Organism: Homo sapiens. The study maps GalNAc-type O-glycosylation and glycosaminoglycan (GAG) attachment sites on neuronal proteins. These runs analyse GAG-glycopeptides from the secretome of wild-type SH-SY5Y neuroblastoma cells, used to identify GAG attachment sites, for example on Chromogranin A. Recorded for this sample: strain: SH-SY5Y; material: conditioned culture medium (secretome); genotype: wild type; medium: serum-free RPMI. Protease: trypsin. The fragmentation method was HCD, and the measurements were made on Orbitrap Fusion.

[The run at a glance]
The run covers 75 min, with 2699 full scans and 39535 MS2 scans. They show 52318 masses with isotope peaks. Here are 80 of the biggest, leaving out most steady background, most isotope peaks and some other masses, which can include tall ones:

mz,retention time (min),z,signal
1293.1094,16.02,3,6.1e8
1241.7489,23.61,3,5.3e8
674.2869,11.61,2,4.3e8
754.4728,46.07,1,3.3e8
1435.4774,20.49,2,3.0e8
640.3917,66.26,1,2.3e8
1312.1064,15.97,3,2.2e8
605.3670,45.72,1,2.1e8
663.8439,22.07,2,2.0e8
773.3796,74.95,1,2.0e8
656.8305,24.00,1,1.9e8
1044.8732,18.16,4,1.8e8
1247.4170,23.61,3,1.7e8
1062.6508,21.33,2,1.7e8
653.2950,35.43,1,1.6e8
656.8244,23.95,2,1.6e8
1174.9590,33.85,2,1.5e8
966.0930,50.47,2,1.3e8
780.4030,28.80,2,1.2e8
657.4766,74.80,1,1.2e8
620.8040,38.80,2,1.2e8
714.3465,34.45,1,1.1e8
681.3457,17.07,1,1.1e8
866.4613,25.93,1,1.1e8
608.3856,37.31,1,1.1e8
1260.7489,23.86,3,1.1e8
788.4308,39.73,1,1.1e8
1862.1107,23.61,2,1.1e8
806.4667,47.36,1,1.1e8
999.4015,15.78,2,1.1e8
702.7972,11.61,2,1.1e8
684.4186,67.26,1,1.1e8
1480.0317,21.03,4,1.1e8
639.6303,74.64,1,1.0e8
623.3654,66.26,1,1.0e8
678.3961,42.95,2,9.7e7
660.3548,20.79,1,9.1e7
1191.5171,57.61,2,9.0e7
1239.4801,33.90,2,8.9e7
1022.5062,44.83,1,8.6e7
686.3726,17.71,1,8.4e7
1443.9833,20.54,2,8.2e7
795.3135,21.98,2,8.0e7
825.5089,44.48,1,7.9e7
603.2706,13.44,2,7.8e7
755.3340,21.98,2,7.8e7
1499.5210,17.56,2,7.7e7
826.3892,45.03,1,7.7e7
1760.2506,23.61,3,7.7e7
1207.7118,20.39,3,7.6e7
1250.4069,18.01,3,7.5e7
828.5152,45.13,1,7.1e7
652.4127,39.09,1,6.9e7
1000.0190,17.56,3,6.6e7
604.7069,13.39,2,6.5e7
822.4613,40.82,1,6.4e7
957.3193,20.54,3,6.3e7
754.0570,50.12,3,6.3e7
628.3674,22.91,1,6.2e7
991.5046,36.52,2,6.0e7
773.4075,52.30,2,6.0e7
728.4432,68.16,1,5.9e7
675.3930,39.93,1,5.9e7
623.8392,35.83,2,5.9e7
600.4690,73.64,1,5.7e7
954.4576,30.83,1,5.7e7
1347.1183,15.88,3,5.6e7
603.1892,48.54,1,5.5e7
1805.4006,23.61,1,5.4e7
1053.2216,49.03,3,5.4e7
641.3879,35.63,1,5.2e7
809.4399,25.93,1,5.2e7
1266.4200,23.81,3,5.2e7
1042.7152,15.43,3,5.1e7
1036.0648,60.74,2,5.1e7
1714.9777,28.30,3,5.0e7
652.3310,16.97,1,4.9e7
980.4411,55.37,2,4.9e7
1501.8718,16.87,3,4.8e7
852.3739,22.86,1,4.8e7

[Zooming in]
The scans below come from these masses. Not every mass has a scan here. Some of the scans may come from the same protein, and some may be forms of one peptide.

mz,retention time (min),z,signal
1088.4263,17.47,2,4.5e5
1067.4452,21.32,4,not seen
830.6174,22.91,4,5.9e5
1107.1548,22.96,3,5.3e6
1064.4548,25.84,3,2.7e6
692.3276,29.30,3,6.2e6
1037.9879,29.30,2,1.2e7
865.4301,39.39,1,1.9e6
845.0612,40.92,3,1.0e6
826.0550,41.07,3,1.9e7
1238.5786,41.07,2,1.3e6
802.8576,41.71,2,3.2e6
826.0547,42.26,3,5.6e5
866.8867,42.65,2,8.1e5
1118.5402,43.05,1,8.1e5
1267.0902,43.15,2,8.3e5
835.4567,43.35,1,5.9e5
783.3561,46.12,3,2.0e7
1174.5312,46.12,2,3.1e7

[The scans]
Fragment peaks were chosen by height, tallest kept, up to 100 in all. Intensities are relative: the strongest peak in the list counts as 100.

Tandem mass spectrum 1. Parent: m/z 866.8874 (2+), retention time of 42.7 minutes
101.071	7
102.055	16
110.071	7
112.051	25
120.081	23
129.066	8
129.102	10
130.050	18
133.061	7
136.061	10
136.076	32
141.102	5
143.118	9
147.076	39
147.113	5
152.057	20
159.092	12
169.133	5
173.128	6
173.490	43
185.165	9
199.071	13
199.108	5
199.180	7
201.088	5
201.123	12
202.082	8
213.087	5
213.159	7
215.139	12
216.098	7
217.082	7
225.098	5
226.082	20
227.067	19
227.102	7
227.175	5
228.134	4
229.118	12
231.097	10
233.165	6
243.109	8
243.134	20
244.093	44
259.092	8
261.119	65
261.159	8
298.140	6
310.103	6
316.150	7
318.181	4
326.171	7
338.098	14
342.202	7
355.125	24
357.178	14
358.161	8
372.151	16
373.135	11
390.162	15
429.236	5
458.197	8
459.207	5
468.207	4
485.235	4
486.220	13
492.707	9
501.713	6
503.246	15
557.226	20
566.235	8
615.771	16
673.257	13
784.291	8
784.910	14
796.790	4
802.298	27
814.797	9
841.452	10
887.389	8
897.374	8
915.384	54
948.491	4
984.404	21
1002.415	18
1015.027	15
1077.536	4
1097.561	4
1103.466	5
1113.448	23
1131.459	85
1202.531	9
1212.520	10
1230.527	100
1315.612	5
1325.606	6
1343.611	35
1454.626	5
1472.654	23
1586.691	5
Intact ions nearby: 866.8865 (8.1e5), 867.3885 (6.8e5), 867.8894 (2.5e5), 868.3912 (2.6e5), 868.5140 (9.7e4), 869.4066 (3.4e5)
Assigned peaks:
147.08 y1
261.12 y2
390.16 y3
503.25 y4
225.10 b2
673.26 b6
802.30 b7
915.38 b8
458.20 b8 2+
1002.42 b9
501.71 b9 2+
1131.46 b10
566.24 b10 2+
1230.53 b11
615.77 b11 2+
1343.61 b12
1472.65 b13
1586.69 b14
129.07 y1-H2O
130.05 y1-NH3
243.11 y2-H2O
244.09 y2-NH3
372.15 y3-H2O
373.14 y3-NH3
485.24 y4-H2O
486.22 y4-NH3
784.29 b7-H2O
897.37 b8-H2O
984.40 b9-H2O
492.71 b9-H2O 2+
1113.45 b10-H2O
557.23 b10-H2O 2+
1212.52 b11-H2O
1325.61 b12-H2O
887.39 a8
1103.47 a10
1202.53 a11
1315.61 a12
173.13 internal-LS-CO
185.17 internal-VL-CO
199.07 internal-SE-H2O
201.12 internal-LS
213.16 internal-VL
215.14 internal-EL-CO
217.08 internal-SE
229.12 internal-EV
243.13 internal-EL
298.14 internal-SEV-H2O
316.15 internal-SEV
342.20 internal-EVL
357.18 internal-LEN
358.16 internal-DEL
429.24 internal-LSEV
459.21 internal-ELSE
101.07 imm(Q)
102.06 imm(E)
110.07 imm(H)
120.08 imm(F)
Candidate peptides:
1. HSGFEDELSEVLENQ - 0.99

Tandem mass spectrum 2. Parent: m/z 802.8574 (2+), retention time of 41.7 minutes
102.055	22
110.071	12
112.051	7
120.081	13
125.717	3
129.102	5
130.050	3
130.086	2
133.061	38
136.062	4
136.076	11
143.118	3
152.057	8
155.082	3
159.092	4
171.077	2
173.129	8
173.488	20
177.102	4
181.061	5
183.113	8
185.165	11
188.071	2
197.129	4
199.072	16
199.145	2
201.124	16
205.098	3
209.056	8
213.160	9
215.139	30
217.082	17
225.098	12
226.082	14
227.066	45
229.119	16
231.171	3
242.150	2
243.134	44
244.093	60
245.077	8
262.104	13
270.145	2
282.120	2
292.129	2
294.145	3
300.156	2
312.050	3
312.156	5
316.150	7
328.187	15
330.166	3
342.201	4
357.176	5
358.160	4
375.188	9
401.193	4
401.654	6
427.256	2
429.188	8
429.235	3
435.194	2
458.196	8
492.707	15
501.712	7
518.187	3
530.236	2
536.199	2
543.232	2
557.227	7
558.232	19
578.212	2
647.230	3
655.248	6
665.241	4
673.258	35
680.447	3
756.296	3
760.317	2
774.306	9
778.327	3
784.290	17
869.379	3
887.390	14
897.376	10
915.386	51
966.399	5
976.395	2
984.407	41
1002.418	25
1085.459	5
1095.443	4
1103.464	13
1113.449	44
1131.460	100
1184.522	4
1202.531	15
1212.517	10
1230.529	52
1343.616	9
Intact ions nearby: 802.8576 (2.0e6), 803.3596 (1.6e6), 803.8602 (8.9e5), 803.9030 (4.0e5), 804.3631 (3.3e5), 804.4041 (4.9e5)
Compared with scan 1, the neutral mass is about 128.06 Da lighter. Recurring here: that scan's b6, b8, b8 2+, b9, b9 2+, b10, b11 and b12. Shifted by that mass: that scan's y2 to 133.06 (y1 here), y3 to 262.10 (y2 here), y4 to 375.19 (y3 here).
Assigned peaks:
133.06 y1
262.10 y2
375.19 y3
225.10 b2
282.12 b3
429.19 b4
558.23 b5
673.26 b6
401.65 b7 2+
915.39 b8
458.20 b8 2+
1002.42 b9
501.71 b9 2+
1131.46 b10
1230.53 b11
1343.62 b12
244.09 y2-H2O
245.08 y2-NH3
357.18 y3-H2O
358.16 y3-NH3
655.25 b6-H2O
784.29 b7-H2O
897.38 b8-H2O
984.41 b9-H2O
492.71 b9-H2O 2+
1113.45 b10-H2O
557.23 b10-H2O 2+
1212.52 b11-H2O
401.19 a4
530.24 a5
887.39 a8
1103.46 a10
1202.53 a11
173.13 internal-LS-CO
177.10 internal-GF-CO
183.11 internal-LS-H2O
185.17 internal-VL-CO
199.07 internal-SE-H2O
201.12 internal-LS
205.10 internal-GF
213.16 internal-VL
215.14 internal-EL-CO
217.08 internal-SE
229.12 internal-EV
243.13 internal-EL
292.13 internal-SGF
312.16 internal-ELS-H2O
316.15 internal-SEV
330.17 internal-ELS
342.20 internal-EVL
429.24 internal-LSEV
102.06 imm(E)
110.07 imm(H)
120.08 imm(F)
Candidate peptides:
1. HSGFEDELSEVLEN - 0.99

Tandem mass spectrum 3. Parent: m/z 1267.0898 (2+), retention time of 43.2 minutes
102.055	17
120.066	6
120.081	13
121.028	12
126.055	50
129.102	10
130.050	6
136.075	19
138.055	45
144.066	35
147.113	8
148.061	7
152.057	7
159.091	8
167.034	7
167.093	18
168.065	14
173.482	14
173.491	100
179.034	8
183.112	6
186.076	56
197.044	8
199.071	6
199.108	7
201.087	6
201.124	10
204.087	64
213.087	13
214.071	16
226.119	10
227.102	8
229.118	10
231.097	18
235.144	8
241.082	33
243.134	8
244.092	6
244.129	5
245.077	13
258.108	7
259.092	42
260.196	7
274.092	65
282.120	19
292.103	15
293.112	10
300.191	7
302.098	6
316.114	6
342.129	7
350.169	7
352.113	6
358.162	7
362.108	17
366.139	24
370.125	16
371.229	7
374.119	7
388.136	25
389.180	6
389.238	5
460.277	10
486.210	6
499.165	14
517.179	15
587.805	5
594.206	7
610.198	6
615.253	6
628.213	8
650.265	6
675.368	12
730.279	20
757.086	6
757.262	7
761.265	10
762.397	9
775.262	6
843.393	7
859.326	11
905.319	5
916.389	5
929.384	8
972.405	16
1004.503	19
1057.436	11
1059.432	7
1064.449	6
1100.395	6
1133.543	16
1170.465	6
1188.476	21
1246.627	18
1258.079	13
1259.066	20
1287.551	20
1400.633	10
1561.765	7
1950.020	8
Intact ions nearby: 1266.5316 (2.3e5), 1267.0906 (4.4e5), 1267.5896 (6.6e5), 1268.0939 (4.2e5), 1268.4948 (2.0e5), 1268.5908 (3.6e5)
Assigned peaks:
147.11 y1
260.20 y2
389.24 y3
460.28 y4
675.37 y6
762.40 y7
1004.50 y9
1133.54 y10
1246.63 y11
1561.77 y14
282.12 b2
486.21 b4
615.25 b5
730.28 b6
859.33 b7
972.41 b8
1059.43 b9
1188.48 b10
1287.55 b11
1400.63 b12
129.10 y1-H2O
371.23 y3-H2O
1170.47 b10-H2O
1064.45 b19-NH3 2+
167.09 a1
1258.08 precursor-H2O 2+
358.16 internal-DEL
374.12 internal-EDE
102.06 imm(E)
120.08 imm(F)
Candidate peptides:
1. H[+57.0215]SGFEDELSEVLENQSSQAELK - 0.45
2. [+57.0215]-HSGFEDELSEVLENQSSQAELK - 0.25
3. another sequence or form - 0.30
Same sequence; the site is what is uncertain.

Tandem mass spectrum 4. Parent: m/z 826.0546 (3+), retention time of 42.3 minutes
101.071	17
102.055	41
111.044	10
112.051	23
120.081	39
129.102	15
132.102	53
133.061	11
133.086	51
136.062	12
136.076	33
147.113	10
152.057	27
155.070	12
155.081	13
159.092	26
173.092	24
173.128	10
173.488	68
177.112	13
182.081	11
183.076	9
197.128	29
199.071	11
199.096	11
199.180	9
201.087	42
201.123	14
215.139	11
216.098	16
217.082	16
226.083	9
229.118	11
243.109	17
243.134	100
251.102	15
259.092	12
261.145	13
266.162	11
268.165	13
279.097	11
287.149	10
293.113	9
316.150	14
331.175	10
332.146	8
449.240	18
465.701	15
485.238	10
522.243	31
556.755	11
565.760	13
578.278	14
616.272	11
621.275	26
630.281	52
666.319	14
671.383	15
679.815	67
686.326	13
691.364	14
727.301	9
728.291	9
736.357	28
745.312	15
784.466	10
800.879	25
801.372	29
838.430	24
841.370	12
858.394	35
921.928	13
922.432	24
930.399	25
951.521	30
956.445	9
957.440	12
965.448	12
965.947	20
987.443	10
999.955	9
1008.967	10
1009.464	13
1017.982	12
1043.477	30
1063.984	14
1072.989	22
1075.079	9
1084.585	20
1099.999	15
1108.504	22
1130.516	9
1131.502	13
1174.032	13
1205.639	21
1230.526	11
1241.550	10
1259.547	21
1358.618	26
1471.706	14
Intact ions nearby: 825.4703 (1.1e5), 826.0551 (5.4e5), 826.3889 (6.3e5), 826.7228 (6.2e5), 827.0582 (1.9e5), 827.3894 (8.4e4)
Assigned peaks:
132.10 y1
261.15 y2
266.16 b2
686.33 b6
930.40 b8
465.70 b8 2+
1043.48 b9
522.24 b9 2+
1130.52 b10
565.76 b10 2+
1259.55 b11
630.28 b11 2+
1358.62 b12
679.82 b12 2+
1471.71 b13
736.36 b13 2+
800.88 b14 2+
921.93 b16 2+
965.45 b17 2+
1008.97 b18 2+
1072.99 b19 2+
1108.50 b20 2+
243.13 y2-H2O
858.39 y8-H2O
987.44 y9-H2O
556.76 b10-H2O 2+
1241.55 b11-H2O
621.28 b11-H2O 2+
956.45 b17-H2O 2+
999.96 b18-H2O 2+
1063.98 b19-H2O 2+
1100.00 b20-NH3 2+
173.09 internal-AE-CO
173.13 internal-LS-CO
183.08 internal-AE-H2O
199.07 internal-SE-H2O
201.09 internal-AE
201.12 internal-LS
216.10 internal-QS
217.08 internal-SE
229.12 internal-EV
243.11 internal-NQ
316.15 internal-SEV
485.24 internal-LENQ
101.07 imm(Q)
102.06 imm(E)
120.08 imm(F)
922.43 b16 2+ iso1
965.95 b17 2+ iso1
1009.46 b18 2+ iso1
Candidate peptides:
1. KHSGFEDELSEVLENQSSQAEL - 0.99

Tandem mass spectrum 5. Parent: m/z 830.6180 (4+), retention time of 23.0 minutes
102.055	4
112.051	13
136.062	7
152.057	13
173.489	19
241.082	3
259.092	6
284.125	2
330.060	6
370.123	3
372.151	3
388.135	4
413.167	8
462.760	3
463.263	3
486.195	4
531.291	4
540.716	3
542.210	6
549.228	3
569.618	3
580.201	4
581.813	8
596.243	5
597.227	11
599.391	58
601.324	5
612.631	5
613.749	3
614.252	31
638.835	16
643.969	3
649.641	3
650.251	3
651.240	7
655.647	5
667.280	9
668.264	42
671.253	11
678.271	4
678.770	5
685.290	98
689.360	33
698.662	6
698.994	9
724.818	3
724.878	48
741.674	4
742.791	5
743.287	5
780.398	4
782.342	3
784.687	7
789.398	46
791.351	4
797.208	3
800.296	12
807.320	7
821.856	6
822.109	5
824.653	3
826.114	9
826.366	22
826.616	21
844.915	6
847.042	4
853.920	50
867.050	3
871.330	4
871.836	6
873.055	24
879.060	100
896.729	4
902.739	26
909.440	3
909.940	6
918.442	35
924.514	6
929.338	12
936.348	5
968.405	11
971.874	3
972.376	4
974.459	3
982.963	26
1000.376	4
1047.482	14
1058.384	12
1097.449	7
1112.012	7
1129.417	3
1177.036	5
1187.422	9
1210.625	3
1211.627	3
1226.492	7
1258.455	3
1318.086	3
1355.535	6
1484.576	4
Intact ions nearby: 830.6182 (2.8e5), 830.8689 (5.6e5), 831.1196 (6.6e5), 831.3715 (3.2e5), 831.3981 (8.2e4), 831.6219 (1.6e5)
Assigned peaks:
924.51 y9
462.76 y9 2+
531.29 y10 2+
581.81 y11 2+
638.84 y12 2+
689.36 y13 2+
724.88 y14 2+
789.40 y15 2+
853.92 y16 2+
569.62 y16 3+
918.44 y17 2+
612.63 y17 3+
982.96 y18 2+
655.65 y18 3+
1047.48 y19 2+
698.66 y19 3+
1112.01 y20 2+
741.67 y20 3+
784.69 y21 3+
1318.09 y24 2+
879.06 y24 3+
902.74 y25 3+
372.15 b4
486.20 b5
614.25 b6
685.29 b7
782.34 b8
968.41 b10
1097.45 b11
1226.49 b12
1355.54 b13
1484.58 b14
780.40 y15-H2O 2+
844.92 y16-H2O 2+
909.44 y17-H2O 2+
974.46 y18-NH3 2+
596.24 b6-H2O
597.23 b6-NH3
667.28 b7-H2O
668.26 b7-NH3
826.11 precursor-H2O 4+
826.37 precursor-NH3 4+
241.08 internal-EE-H2O
259.09 internal-EE
284.13 internal-PGE
370.12 internal-EEE-H2O
388.14 internal-EEE
413.17 internal-PGEE
542.21 internal-PGEEE
671.25 internal-PGEEEE
102.06 imm(E)
698.99 y19 3+ iso1
826.62 precursor-NH3 4+ iso1
909.94 y17-H2O 2+ iso1
Candidate peptides:
1. AEGNNQAPGEEEEEEEEATNTHPPASLPSQK - 0.99

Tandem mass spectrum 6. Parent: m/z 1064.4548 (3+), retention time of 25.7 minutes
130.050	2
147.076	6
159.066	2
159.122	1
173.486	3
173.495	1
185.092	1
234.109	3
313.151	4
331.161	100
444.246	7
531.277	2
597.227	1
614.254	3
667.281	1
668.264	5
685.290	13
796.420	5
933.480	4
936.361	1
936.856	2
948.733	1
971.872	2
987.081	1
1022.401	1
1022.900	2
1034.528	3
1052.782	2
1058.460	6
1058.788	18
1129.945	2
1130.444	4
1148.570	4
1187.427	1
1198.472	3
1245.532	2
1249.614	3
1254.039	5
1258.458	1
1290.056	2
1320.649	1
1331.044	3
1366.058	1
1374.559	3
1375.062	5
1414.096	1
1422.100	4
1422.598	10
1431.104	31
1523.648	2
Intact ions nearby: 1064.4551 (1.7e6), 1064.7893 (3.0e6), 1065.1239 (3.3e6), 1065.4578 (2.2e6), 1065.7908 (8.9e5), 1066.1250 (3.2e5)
Relative to scan 5, this peptide measures about 128.10 Da lighter. Shared peaks include that scan's b6 and b7. Moved by the same mass, divided by the ion's charge: that scan's y9 to 796.42 (y8 here), y24 2+ to 1254.04 (y23 2+ here).
Assigned peaks:
147.08 y1
234.11 y2
331.16 y3
444.25 y4
531.28 y5
796.42 y8
933.48 y9
1034.53 y10
1148.57 y11
1249.61 y12
1320.65 y13
1254.04 y23 2+
614.25 b6
685.29 b7
1198.47 b22 2+
1331.04 b25 2+
1374.56 b26 2+
1431.10 b27 2+
130.05 y1-NH3
313.15 y3-H2O
1245.53 y23-NH3 2+
597.23 b6-NH3
667.28 b7-H2O
668.26 b7-NH3
1366.06 b26-NH3 2+
1422.10 b27-H2O 2+
1422.60 b27-NH3 2+
1058.46 precursor-H2O 3+
1058.79 precursor-NH3 3+
185.09 internal-PS
1375.06 b26 2+ iso1
Candidate peptides:
1. AEGNNQAPGEEEEEEEEATNTHPPASLPSQ - 0.90

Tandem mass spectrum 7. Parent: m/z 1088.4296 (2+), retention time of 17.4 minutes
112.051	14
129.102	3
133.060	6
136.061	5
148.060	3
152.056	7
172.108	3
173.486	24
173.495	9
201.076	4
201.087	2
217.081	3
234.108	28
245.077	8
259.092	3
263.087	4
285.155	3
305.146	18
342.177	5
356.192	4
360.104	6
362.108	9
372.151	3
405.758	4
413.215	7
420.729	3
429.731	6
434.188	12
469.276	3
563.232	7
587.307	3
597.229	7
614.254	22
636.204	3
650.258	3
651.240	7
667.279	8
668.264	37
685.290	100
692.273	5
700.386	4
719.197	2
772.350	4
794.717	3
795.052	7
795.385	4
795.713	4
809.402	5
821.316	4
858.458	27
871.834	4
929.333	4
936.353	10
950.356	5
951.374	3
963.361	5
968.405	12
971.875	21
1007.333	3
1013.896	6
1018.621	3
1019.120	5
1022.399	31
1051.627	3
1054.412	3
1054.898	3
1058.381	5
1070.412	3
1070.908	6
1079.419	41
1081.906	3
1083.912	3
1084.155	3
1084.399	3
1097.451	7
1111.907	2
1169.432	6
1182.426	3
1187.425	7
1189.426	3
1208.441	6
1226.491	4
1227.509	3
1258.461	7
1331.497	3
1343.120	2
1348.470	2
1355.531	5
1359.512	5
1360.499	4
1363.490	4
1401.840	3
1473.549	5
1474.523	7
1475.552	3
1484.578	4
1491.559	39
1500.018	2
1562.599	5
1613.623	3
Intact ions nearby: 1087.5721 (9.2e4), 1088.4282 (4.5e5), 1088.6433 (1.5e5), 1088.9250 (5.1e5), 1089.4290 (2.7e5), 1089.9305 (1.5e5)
Compared with scan 6, the neutral mass is about 1015.50 Da lighter. The peaks in common include scan 6's b6 and b7. Moved by the same mass: scan 6's y12 to 234.11 (y2 here), y13 to 305.15 (y3 here).
Assigned peaks:
133.06 y1
234.11 y2
305.15 y3
434.19 y4
563.23 y5
692.27 y6
821.32 y7
950.36 y8
1208.44 y10
1491.56 y13
1562.60 y14
201.09 b2
372.15 b4
614.25 b6
685.29 b7
968.41 b10
1097.45 b11
1226.49 b12
1355.53 b13
1484.58 b14
1613.62 b15
217.08 y2-NH3
1473.55 y13-H2O
1474.52 y13-NH3
597.23 b6-NH3
667.28 b7-H2O
668.26 b7-NH3
951.37 b10-NH3
259.09 internal-EE
Candidate peptides:
1. AEGNNQAPGEEEEEEEEATN - 0.99

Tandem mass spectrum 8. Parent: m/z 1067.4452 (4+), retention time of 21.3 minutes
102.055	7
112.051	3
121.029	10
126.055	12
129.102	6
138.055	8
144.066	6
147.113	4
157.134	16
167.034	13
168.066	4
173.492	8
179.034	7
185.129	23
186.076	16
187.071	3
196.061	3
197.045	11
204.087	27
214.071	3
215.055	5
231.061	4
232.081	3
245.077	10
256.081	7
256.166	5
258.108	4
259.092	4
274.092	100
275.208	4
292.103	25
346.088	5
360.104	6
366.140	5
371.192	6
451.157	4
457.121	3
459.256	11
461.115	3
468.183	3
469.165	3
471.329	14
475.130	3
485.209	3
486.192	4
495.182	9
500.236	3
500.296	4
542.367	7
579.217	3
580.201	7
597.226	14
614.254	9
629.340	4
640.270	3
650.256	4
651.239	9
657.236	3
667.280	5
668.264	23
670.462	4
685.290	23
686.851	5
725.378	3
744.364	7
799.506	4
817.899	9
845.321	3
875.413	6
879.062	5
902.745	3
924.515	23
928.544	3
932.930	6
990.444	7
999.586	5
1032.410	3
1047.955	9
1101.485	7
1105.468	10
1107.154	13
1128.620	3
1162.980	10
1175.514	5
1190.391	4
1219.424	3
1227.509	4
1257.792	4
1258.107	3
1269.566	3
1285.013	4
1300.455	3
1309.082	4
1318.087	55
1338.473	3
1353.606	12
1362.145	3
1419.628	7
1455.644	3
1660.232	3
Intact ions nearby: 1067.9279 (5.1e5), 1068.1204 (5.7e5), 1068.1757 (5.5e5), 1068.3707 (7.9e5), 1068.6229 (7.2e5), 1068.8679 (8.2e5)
Assigned peaks: nothing assigned
Candidate peptides: unknown

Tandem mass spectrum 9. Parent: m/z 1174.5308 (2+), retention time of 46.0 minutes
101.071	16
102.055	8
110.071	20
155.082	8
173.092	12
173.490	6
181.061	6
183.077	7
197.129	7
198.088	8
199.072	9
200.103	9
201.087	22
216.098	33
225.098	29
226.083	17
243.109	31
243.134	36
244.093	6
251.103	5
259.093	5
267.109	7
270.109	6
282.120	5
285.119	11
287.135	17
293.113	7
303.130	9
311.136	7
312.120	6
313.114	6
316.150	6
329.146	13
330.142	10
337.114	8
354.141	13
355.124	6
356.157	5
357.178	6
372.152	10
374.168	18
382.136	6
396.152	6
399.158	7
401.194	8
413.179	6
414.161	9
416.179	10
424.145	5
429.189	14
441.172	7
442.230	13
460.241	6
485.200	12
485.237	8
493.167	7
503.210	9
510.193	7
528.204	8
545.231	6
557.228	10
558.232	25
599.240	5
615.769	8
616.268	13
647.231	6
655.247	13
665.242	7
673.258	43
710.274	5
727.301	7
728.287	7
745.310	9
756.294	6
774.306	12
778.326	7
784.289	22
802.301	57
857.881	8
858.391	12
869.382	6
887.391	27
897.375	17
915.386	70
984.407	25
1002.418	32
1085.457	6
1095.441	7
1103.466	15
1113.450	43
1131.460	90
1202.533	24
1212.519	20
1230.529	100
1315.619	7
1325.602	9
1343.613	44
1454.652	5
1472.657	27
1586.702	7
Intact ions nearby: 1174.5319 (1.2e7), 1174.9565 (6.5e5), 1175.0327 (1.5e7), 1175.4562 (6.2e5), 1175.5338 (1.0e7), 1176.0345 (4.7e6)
Against scan 4, this peptide measures about 128.09 Da lighter. Shifted by that mass: that scan's b6 to 558.23 (b5 here), b8 to 802.30 (b7 here), b9 to 915.39 (b8 here), b10 to 1002.42 (b9 here), b11 to 1131.46 (b10 here).
Assigned peaks:
460.24 y4
225.10 b2
282.12 b3
429.19 b4
558.23 b5
673.26 b6
802.30 b7
915.39 b8
1002.42 b9
1131.46 b10
1230.53 b11
615.77 b11 2+
1343.61 b12
1472.66 b13
1586.70 b14
857.88 b15 2+
243.13 y2-H2O
442.23 y4-H2O
858.39 y8-H2O
655.25 b6-H2O
784.29 b7-H2O
897.38 b8-H2O
984.41 b9-H2O
1113.45 b10-H2O
557.23 b10-H2O 2+
1212.52 b11-H2O
1325.60 b12-H2O
1454.65 b13-H2O
401.19 a4
774.31 a7
887.39 a8
1103.47 a10
1202.53 a11
1315.62 a12
173.09 internal-AE-CO
183.08 internal-AE-H2O
198.09 internal-QS-H2O
200.10 internal-QA
201.09 internal-AE
216.10 internal-QS
226.08 internal-EN-H2O
243.11 internal-NQ
244.09 internal-EN
285.12 internal-QSS-H2O
287.14 internal-SQA
303.13 internal-QSS
311.14 internal-QAE-H2O
316.15 internal-SEV
329.15 internal-QAE
330.14 internal-NQS
354.14 internal-ENQ-H2O
357.18 internal-LEN
372.15 internal-ENQ
374.17 internal-SSQA
416.18 internal-SQAE
485.24 internal-LENQ
101.07 imm(Q)
102.06 imm(E)
110.07 imm(H)
616.27 b11 2+ iso1
Candidate peptides:
1. HSGFEDELSEVLENQSSQAEL - 0.99

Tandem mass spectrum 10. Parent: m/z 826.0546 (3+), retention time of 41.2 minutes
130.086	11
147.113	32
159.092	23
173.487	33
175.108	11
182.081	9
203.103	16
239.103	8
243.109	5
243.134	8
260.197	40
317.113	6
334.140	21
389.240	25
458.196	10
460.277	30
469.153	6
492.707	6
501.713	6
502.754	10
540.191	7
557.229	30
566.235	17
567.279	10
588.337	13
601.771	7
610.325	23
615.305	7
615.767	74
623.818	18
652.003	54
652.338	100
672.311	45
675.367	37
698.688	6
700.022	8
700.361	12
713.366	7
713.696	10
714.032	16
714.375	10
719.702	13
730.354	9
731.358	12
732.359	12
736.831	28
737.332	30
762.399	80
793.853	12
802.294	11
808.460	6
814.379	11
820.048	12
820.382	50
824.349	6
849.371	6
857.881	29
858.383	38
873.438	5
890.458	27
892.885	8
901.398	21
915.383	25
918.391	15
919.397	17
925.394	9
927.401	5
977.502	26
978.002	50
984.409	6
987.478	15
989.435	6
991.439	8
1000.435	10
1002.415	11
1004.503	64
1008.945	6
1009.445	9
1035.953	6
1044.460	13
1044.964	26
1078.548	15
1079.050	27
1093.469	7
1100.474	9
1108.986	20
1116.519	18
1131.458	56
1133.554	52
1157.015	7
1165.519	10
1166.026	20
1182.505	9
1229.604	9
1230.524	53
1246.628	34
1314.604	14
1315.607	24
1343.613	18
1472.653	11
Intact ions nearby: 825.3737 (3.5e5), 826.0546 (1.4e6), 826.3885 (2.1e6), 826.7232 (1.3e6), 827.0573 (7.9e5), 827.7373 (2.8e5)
Relative to scan 9, this peptide measures about 128.09 Da heavier. Recurring here: scan 9's b8, b9, b10, b11, b11 2+, b12, b13 and b15 2+. Shifted by that mass: scan 9's y4 to 588.34 (y5 here).
Assigned peaks:
147.11 y1
260.20 y2
389.24 y3
460.28 y4
588.34 y5
675.37 y6
762.40 y7
890.46 y8
1004.50 y9
502.75 y9 2+
1133.55 y10
567.28 y10 2+
1246.63 y11
623.82 y11 2+
802.29 b7
915.38 b8
458.20 b8 2+
1002.42 b9
501.71 b9 2+
1131.46 b10
566.24 b10 2+
1230.52 b11
615.77 b11 2+
1343.61 b12
672.31 b12 2+
1472.65 b13
736.83 b13 2+
793.85 b14 2+
857.88 b15 2+
901.40 b16 2+
1008.95 b18 2+
1044.46 b19 2+
1108.99 b20 2+
1165.52 b21 2+
130.09 y1-NH3
873.44 y8-NH3
987.48 y9-NH3
1116.52 y10-NH3
1229.60 y11-NH3
615.31 y11-NH3 2+
984.41 b9-H2O
492.71 b9-H2O 2+
557.23 b10-H2O 2+
849.37 b15-NH3 2+
892.89 b16-NH3 2+
1000.44 b18-NH3 2+
1035.95 b19-NH3 2+
1100.47 b20-NH3 2+
1157.02 b21-NH3 2+
820.05 precursor-H2O 3+
820.38 precursor-NH3 3+
243.11 internal-NQ
243.13 internal-EL
334.14 internal-GFE
737.33 b13 2+ iso1
858.38 b15 2+ iso1
1009.45 b18 2+ iso1
1044.96 b19 2+ iso1
1166.03 b21 2+ iso1
Candidate peptides:
1. HSGFEDELSEVLENQSSQAELK - 0.99

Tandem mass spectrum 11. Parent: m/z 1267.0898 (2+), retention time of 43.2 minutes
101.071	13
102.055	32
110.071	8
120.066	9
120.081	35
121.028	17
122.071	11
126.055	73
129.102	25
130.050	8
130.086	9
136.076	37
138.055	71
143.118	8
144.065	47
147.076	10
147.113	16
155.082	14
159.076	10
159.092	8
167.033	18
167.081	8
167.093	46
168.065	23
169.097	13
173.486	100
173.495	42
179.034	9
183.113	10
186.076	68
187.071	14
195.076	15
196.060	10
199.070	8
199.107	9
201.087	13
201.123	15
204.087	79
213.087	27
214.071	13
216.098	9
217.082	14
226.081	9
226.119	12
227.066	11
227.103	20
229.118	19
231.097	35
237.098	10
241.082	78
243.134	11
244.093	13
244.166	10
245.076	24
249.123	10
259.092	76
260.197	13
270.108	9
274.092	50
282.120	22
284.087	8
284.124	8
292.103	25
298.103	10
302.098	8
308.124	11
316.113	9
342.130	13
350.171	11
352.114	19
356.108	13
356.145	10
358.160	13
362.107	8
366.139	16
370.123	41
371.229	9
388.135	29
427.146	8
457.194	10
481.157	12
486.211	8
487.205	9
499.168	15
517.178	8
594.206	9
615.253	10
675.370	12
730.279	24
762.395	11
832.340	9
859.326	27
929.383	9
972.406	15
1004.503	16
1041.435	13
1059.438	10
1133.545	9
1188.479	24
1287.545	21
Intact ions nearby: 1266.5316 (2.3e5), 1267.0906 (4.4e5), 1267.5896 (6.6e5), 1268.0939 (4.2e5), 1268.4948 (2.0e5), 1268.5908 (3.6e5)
Relative to scan 10, the neutral mass is about 57.02 Da heavier. Shared peaks include scan 10's y1, y2, y6, y7, y9 and y10. Shifted by that mass: scan 10's b7 to 859.33, b8 to 972.41, b9 to 1059.44, b10 to 1188.48, b11 to 1287.55.
Assigned peaks:
147.11 y1
260.20 y2
675.37 y6
762.40 y7
1004.50 y9
1133.55 y10
282.12 b2
486.21 b4
615.25 b5
730.28 b6
859.33 b7
972.41 b8
1059.44 b9
1188.48 b10
1287.55 b11
129.10 y1-H2O
130.09 y1-NH3
371.23 y3-H2O
1041.44 b9-H2O
167.09 a1
101.07 imm(Q)
102.06 imm(E)
110.07 imm(H)
120.08 imm(F)
Candidate peptides:
1. H[+57.0215]SGFEDELSEVLENQSSQAELK - 0.50
2. [+57.0215]-HSGFEDELSEVLENQSSQAELK - 0.10
3. another sequence or form - 0.40
Same sequence; the site is what is uncertain.

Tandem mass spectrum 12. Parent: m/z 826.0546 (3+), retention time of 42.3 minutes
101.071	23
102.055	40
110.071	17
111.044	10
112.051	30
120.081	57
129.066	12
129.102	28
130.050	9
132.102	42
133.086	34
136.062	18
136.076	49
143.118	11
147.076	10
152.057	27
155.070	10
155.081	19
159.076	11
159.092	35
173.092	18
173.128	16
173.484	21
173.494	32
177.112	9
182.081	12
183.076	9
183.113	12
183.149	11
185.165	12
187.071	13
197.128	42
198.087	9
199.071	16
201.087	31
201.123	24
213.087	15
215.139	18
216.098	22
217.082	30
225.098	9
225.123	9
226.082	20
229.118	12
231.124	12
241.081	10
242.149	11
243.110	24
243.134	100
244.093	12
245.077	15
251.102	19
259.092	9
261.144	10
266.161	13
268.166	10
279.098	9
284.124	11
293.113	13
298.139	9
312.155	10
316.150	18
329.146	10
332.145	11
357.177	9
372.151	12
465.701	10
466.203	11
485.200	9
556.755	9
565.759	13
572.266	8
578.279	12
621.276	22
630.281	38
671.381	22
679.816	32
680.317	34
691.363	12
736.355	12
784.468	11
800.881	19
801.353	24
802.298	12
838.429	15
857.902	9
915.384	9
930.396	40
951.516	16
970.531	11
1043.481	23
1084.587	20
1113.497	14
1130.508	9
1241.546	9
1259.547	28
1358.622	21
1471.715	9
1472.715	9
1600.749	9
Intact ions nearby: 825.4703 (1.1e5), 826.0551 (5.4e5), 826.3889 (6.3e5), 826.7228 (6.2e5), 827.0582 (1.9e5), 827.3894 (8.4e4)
Same precursor as scan 4 and at about the same time. Recurring here: that scan's b11 2+, b12, b12 2+, b13, b13 2+, b14 2+, y1 and y2.
Assigned peaks:
132.10 y1
261.14 y2
266.16 b2
801.35 b7
930.40 b8
465.70 b8 2+
1043.48 b9
1130.51 b10
565.76 b10 2+
1259.55 b11
630.28 b11 2+
1358.62 b12
679.82 b12 2+
1471.72 b13
736.36 b13 2+
1600.75 b14
800.88 b14 2+
857.90 b15 2+
243.13 y2-H2O
556.76 b10-H2O 2+
1241.55 b11-H2O
621.28 b11-H2O 2+
298.14 internal-SEV-H2O
316.15 internal-SEV
329.15 internal-QAE
357.18 internal-LEN
372.15 internal-ENQ
101.07 imm(Q)
102.06 imm(E)
110.07 imm(H)
120.08 imm(F)
466.20 b8 2+ iso1
680.32 b12 2+ iso1
1472.72 b13 iso1
Candidate peptides:
1. KHSGFEDELSEVLENQSSQAEL - 0.99

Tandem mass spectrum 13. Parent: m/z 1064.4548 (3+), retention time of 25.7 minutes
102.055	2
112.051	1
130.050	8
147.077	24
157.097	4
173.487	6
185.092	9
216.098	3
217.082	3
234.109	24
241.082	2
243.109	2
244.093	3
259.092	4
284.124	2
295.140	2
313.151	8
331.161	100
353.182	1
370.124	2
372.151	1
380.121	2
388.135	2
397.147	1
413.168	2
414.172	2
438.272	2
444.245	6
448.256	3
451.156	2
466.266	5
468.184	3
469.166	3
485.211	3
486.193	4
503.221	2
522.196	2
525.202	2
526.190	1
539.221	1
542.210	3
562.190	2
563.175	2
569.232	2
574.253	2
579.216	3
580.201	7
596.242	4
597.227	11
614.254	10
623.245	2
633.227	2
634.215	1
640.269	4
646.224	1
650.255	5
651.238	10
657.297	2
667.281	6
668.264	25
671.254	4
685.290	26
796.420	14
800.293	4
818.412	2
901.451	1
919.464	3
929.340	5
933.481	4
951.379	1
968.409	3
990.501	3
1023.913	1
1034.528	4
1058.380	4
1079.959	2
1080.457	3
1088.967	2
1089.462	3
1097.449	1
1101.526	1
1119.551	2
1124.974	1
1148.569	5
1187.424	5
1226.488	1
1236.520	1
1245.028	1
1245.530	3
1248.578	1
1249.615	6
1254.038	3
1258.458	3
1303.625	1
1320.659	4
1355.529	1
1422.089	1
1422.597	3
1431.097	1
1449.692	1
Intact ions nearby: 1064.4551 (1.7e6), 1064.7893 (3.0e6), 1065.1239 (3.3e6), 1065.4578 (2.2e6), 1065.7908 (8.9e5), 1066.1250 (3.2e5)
Same precursor as scan 6 and at about the same time. The peaks in common include scan 6's y4, y8, y9, y10, y11, y12, y13 and y23 2+.
Assigned peaks:
147.08 y1
234.11 y2
331.16 y3
444.25 y4
796.42 y8
933.48 y9
1034.53 y10
1148.57 y11
1249.62 y12
1320.66 y13
1449.69 y14
1254.04 y23 2+
372.15 b4
486.19 b5
614.25 b6
685.29 b7
968.41 b10
1097.45 b11
1226.49 b12
1355.53 b13
1431.10 b27 2+
130.05 y1-NH3
216.10 y2-H2O
217.08 y2-NH3
313.15 y3-H2O
1303.63 y13-NH3
1245.03 y23-H2O 2+
1245.53 y23-NH3 2+
468.18 b5-H2O
469.17 b5-NH3
596.24 b6-H2O
597.23 b6-NH3
667.28 b7-H2O
668.26 b7-NH3
951.38 b10-NH3
1422.09 b27-H2O 2+
1422.60 b27-NH3 2+
657.30 a7
157.10 internal-PS-CO
185.09 internal-PS
241.08 internal-EE-H2O
243.11 internal-NQ
259.09 internal-EE
284.12 internal-PGE
353.18 internal-PPAS
370.12 internal-EEE-H2O
388.14 internal-EEE
413.17 internal-PGEE
414.17 internal-GNNQ
466.27 internal-PPASL
542.21 internal-PGEEE
671.25 internal-PGEEEE
102.06 imm(E)
Candidate peptides:
1. AEGNNQAPGEEEEEEEEATNTHPPASLPSQ - 0.99

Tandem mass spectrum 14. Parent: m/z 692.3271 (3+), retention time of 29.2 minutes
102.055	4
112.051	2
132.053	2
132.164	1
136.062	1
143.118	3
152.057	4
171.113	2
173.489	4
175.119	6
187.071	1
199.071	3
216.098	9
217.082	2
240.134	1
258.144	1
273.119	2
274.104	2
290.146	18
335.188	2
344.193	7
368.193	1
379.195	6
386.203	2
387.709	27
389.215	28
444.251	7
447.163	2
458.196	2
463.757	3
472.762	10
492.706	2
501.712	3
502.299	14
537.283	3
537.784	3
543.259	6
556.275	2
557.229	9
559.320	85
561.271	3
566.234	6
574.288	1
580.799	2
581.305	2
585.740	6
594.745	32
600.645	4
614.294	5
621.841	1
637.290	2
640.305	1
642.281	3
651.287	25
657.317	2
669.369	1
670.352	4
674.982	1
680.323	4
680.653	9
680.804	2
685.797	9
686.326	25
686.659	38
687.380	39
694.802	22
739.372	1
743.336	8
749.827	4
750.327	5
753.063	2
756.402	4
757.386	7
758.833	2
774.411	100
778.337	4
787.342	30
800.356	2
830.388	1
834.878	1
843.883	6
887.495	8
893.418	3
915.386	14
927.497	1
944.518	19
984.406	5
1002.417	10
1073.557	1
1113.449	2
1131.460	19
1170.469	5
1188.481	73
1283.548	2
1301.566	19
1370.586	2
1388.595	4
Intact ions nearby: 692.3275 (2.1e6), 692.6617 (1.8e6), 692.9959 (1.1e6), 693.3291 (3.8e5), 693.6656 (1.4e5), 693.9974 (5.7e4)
Assigned peaks:
175.12 y1
290.15 y2
389.22 y3
502.30 y4
559.32 y5
687.38 y6
344.19 y6 2+
774.41 y7
387.71 y7 2+
887.50 y8
444.25 y8 2+
944.52 y9
472.76 y9 2+
1073.56 y10
537.28 y10 2+
580.80 y11 2+
543.26 b5
614.29 b6
743.34 b7
800.36 b8
915.39 b9
1002.42 b10
1131.46 b11
1188.48 b12
1301.57 b13
1388.60 b14
273.12 y2-NH3
669.37 y6-H2O
670.35 y6-NH3
335.19 y6-H2O 2+
756.40 y7-H2O
757.39 y7-NH3
379.20 y7-NH3 2+
927.50 y9-NH3
463.76 y9-H2O 2+
984.41 b10-H2O
1113.45 b11-H2O
1170.47 b12-H2O
1283.55 b13-H2O
1370.59 b14-H2O
686.33 precursor-H2O 3+
686.66 precursor-NH3 3+
143.12 internal-GL-CO
171.11 internal-GL
187.07 internal-EG
199.07 internal-SE-H2O
216.10 internal-SQ
217.08 internal-SE
240.13 internal-GLS-H2O
258.14 internal-GLS
274.10 internal-SEG
386.20 internal-GLSQ
102.06 imm(E)
537.78 y10 2+ iso1
581.31 y11 2+ iso1
Candidate peptides:
1. YPGPQAEGDSEGLSQGLVDR - 0.90
2. PYGPQAEGDSEGLSQGLVDR - 0.10
The order of two neighbouring residues is in doubt.

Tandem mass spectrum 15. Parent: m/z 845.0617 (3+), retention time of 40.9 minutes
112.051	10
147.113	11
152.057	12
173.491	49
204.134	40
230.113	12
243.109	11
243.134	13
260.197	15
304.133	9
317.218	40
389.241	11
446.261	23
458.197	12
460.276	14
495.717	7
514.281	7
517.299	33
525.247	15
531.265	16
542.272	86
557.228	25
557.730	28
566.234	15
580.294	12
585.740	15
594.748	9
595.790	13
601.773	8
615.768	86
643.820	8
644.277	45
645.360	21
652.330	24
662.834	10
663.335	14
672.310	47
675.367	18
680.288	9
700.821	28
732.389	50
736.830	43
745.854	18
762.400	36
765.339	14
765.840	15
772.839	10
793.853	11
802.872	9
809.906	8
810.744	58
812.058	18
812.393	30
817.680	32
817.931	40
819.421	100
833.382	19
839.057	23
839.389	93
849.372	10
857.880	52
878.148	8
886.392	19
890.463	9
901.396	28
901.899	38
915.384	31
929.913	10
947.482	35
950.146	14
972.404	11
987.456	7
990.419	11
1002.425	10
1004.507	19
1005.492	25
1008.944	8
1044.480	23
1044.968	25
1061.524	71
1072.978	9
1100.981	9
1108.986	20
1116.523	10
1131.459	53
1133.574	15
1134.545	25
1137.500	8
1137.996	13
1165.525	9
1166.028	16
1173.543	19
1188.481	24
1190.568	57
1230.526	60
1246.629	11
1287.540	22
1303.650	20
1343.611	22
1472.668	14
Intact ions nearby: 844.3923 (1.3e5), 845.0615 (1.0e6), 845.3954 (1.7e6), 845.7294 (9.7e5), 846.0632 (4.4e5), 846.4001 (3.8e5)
Relative to scan 10, this peptide measures about 57.02 Da heavier. Shared peaks include scan 10's b13, b13 2+, b14 2+, b15 2+, b16 2+, b18 2+, b20 2+ and b21 2+. Moved by the same mass: scan 10's y1 to 204.13, y2 to 317.22, y3 to 446.26, y4 to 517.30, y5 to 645.36.
Assigned peaks:
204.13 y1
317.22 y2
446.26 y3
517.30 y4
645.36 y5
732.39 y6
819.42 y7
947.48 y8
1061.52 y9
531.27 y9 2+
1190.57 y10
595.79 y10 2+
1303.65 y11
652.33 y11 2+
809.91 y14 2+
915.38 b8
458.20 b8 2+
1002.43 b9
1131.46 b10
566.23 b10 2+
1230.53 b11
615.77 b11 2+
1343.61 b12
672.31 b12 2+
1472.67 b13
736.83 b13 2+
793.85 b14 2+
857.88 b15 2+
901.40 b16 2+
1008.94 b18 2+
1108.99 b20 2+
1165.53 b21 2+
1173.54 y10-NH3
643.82 y11-NH3 2+
557.23 b10-H2O 2+
849.37 b15-NH3 2+
839.06 precursor-H2O 3+
839.39 precursor-NH3 3+
243.11 internal-NQ
243.13 internal-EL
557.73 b10-H2O 2+ iso1
901.90 b16 2+ iso1
1166.03 b21 2+ iso1
Candidate peptides:
1. HSGFEDELSEVLENQSSQAELK[+57.0215] - 0.70
2. another sequence or form - 0.30

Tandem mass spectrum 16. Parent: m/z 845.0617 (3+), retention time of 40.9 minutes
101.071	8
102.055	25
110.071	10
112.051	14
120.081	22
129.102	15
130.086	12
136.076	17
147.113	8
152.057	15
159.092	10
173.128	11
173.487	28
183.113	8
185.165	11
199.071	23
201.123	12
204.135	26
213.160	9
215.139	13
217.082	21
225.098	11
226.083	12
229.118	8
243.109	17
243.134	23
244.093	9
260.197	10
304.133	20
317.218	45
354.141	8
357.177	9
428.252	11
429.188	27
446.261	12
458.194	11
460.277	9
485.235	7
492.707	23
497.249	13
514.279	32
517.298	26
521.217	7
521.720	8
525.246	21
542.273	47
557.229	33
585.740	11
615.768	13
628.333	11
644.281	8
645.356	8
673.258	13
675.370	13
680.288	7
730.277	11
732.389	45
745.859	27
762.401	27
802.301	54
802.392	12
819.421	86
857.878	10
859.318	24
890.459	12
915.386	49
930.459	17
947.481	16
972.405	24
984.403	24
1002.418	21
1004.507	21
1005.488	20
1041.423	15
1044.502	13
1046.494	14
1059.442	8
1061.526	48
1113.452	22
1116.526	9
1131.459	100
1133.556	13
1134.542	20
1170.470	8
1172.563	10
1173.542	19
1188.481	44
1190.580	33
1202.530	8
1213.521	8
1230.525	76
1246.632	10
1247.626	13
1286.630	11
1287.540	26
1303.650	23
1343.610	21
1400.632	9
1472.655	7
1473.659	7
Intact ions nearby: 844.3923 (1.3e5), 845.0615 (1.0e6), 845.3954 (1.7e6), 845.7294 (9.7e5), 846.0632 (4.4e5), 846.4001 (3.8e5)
Relative to scan 10, the neutral mass is about 57.02 Da heavier. Recurring here: that scan's b10, b11, b11 2+, b12, b13, b15 2+, y1 and y2. Moved by the same mass: that scan's y3 to 446.26, y4 to 517.30, y5 to 645.36, y6 to 732.39, y7 to 819.42.
Assigned peaks:
147.11 y1
260.20 y2
446.26 y3
517.30 y4
645.36 y5
732.39 y6
819.42 y7
947.48 y8
1061.53 y9
1303.65 y11
225.10 b2
429.19 b4
673.26 b6
802.30 b7
915.39 b8
458.19 b8 2+
1002.42 b9
1131.46 b10
1230.53 b11
615.77 b11 2+
1343.61 b12
1472.66 b13
857.88 b15 2+
129.10 y1-H2O
130.09 y1-NH3
428.25 y3-H2O
628.33 y5-NH3
802.39 y7-NH3
930.46 y8-NH3
1044.50 y9-NH3
1172.56 y10-H2O
1173.54 y10-NH3
1286.63 y11-NH3
984.40 b9-H2O
492.71 b9-H2O 2+
1113.45 b10-H2O
557.23 b10-H2O 2+
1202.53 a11
173.13 internal-LS-CO
183.11 internal-LS-H2O
185.17 internal-VL-CO
199.07 internal-SE-H2O
201.12 internal-LS
213.16 internal-VL
215.14 internal-EL-CO
217.08 internal-SE
226.08 internal-EN-H2O
229.12 internal-EV
243.11 internal-NQ
243.13 internal-EL
244.09 internal-EN
357.18 internal-LEN
485.24 internal-LENQ
101.07 imm(Q)
102.06 imm(E)
110.07 imm(H)
120.08 imm(F)
1473.66 b13 iso1
Candidate peptides:
1. HSGFEDELSEVLENQSSQAE[+57.0215]LK - 0.65
2. HSGFEDELSEVLENQSSQAELK[+57.0215] - 0.05
3. another sequence or form - 0.30
Same sequence; the site is what is uncertain.

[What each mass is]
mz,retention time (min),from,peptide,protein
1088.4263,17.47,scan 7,AEGNNQAPGEEEEEEEEATN,CHGA
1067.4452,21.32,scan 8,unknown,-
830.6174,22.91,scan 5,AEGNNQAPGEEEEEEEEATNTHPPASLPSQK,CHGA
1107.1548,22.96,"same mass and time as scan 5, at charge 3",AEGNNQAPGEEEEEEEEATNTHPPASLPSQK,CHGA
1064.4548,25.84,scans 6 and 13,AEGNNQAPGEEEEEEEEATNTHPPASLPSQ,CHGA
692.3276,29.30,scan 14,YPGPQAEGDSEGLSQGLVDR,CHGA
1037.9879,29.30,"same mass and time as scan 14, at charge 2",YPGPQAEGDSEGLSQGLVDR,CHGA
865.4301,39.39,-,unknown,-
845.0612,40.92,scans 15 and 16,HSGFEDELSEVLENQSSQAELK[+57.0215] (uncertain),"CHGA, if the peptide is right"
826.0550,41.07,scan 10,HSGFEDELSEVLENQSSQAELK,CHGA
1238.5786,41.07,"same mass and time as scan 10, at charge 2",HSGFEDELSEVLENQSSQAELK,CHGA
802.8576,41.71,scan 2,HSGFEDELSEVLEN,CHGA
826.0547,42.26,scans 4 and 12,KHSGFEDELSEVLENQSSQAEL,CHGA
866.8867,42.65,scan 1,HSGFEDELSEVLENQ,CHGA
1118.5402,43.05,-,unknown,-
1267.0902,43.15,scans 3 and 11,H[+57.0215]SGFEDELSEVLENQSSQAELK (uncertain),"CHGA, if the peptide is right"
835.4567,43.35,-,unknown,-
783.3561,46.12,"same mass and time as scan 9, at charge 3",HSGFEDELSEVLENQSSQAEL,CHGA
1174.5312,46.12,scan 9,HSGFEDELSEVLENQSSQAEL,CHGA

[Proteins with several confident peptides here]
- Scans 1, 2, 4, 5, 6, 7, 9, 10, 12, 13 and 14: 9 peptides of Chromogranin-A (CHGA, P10645). These scans cover residues 96-118 and 163-213 of its 457 residues. Scans 3, 11, 15 and 16 may belong here too.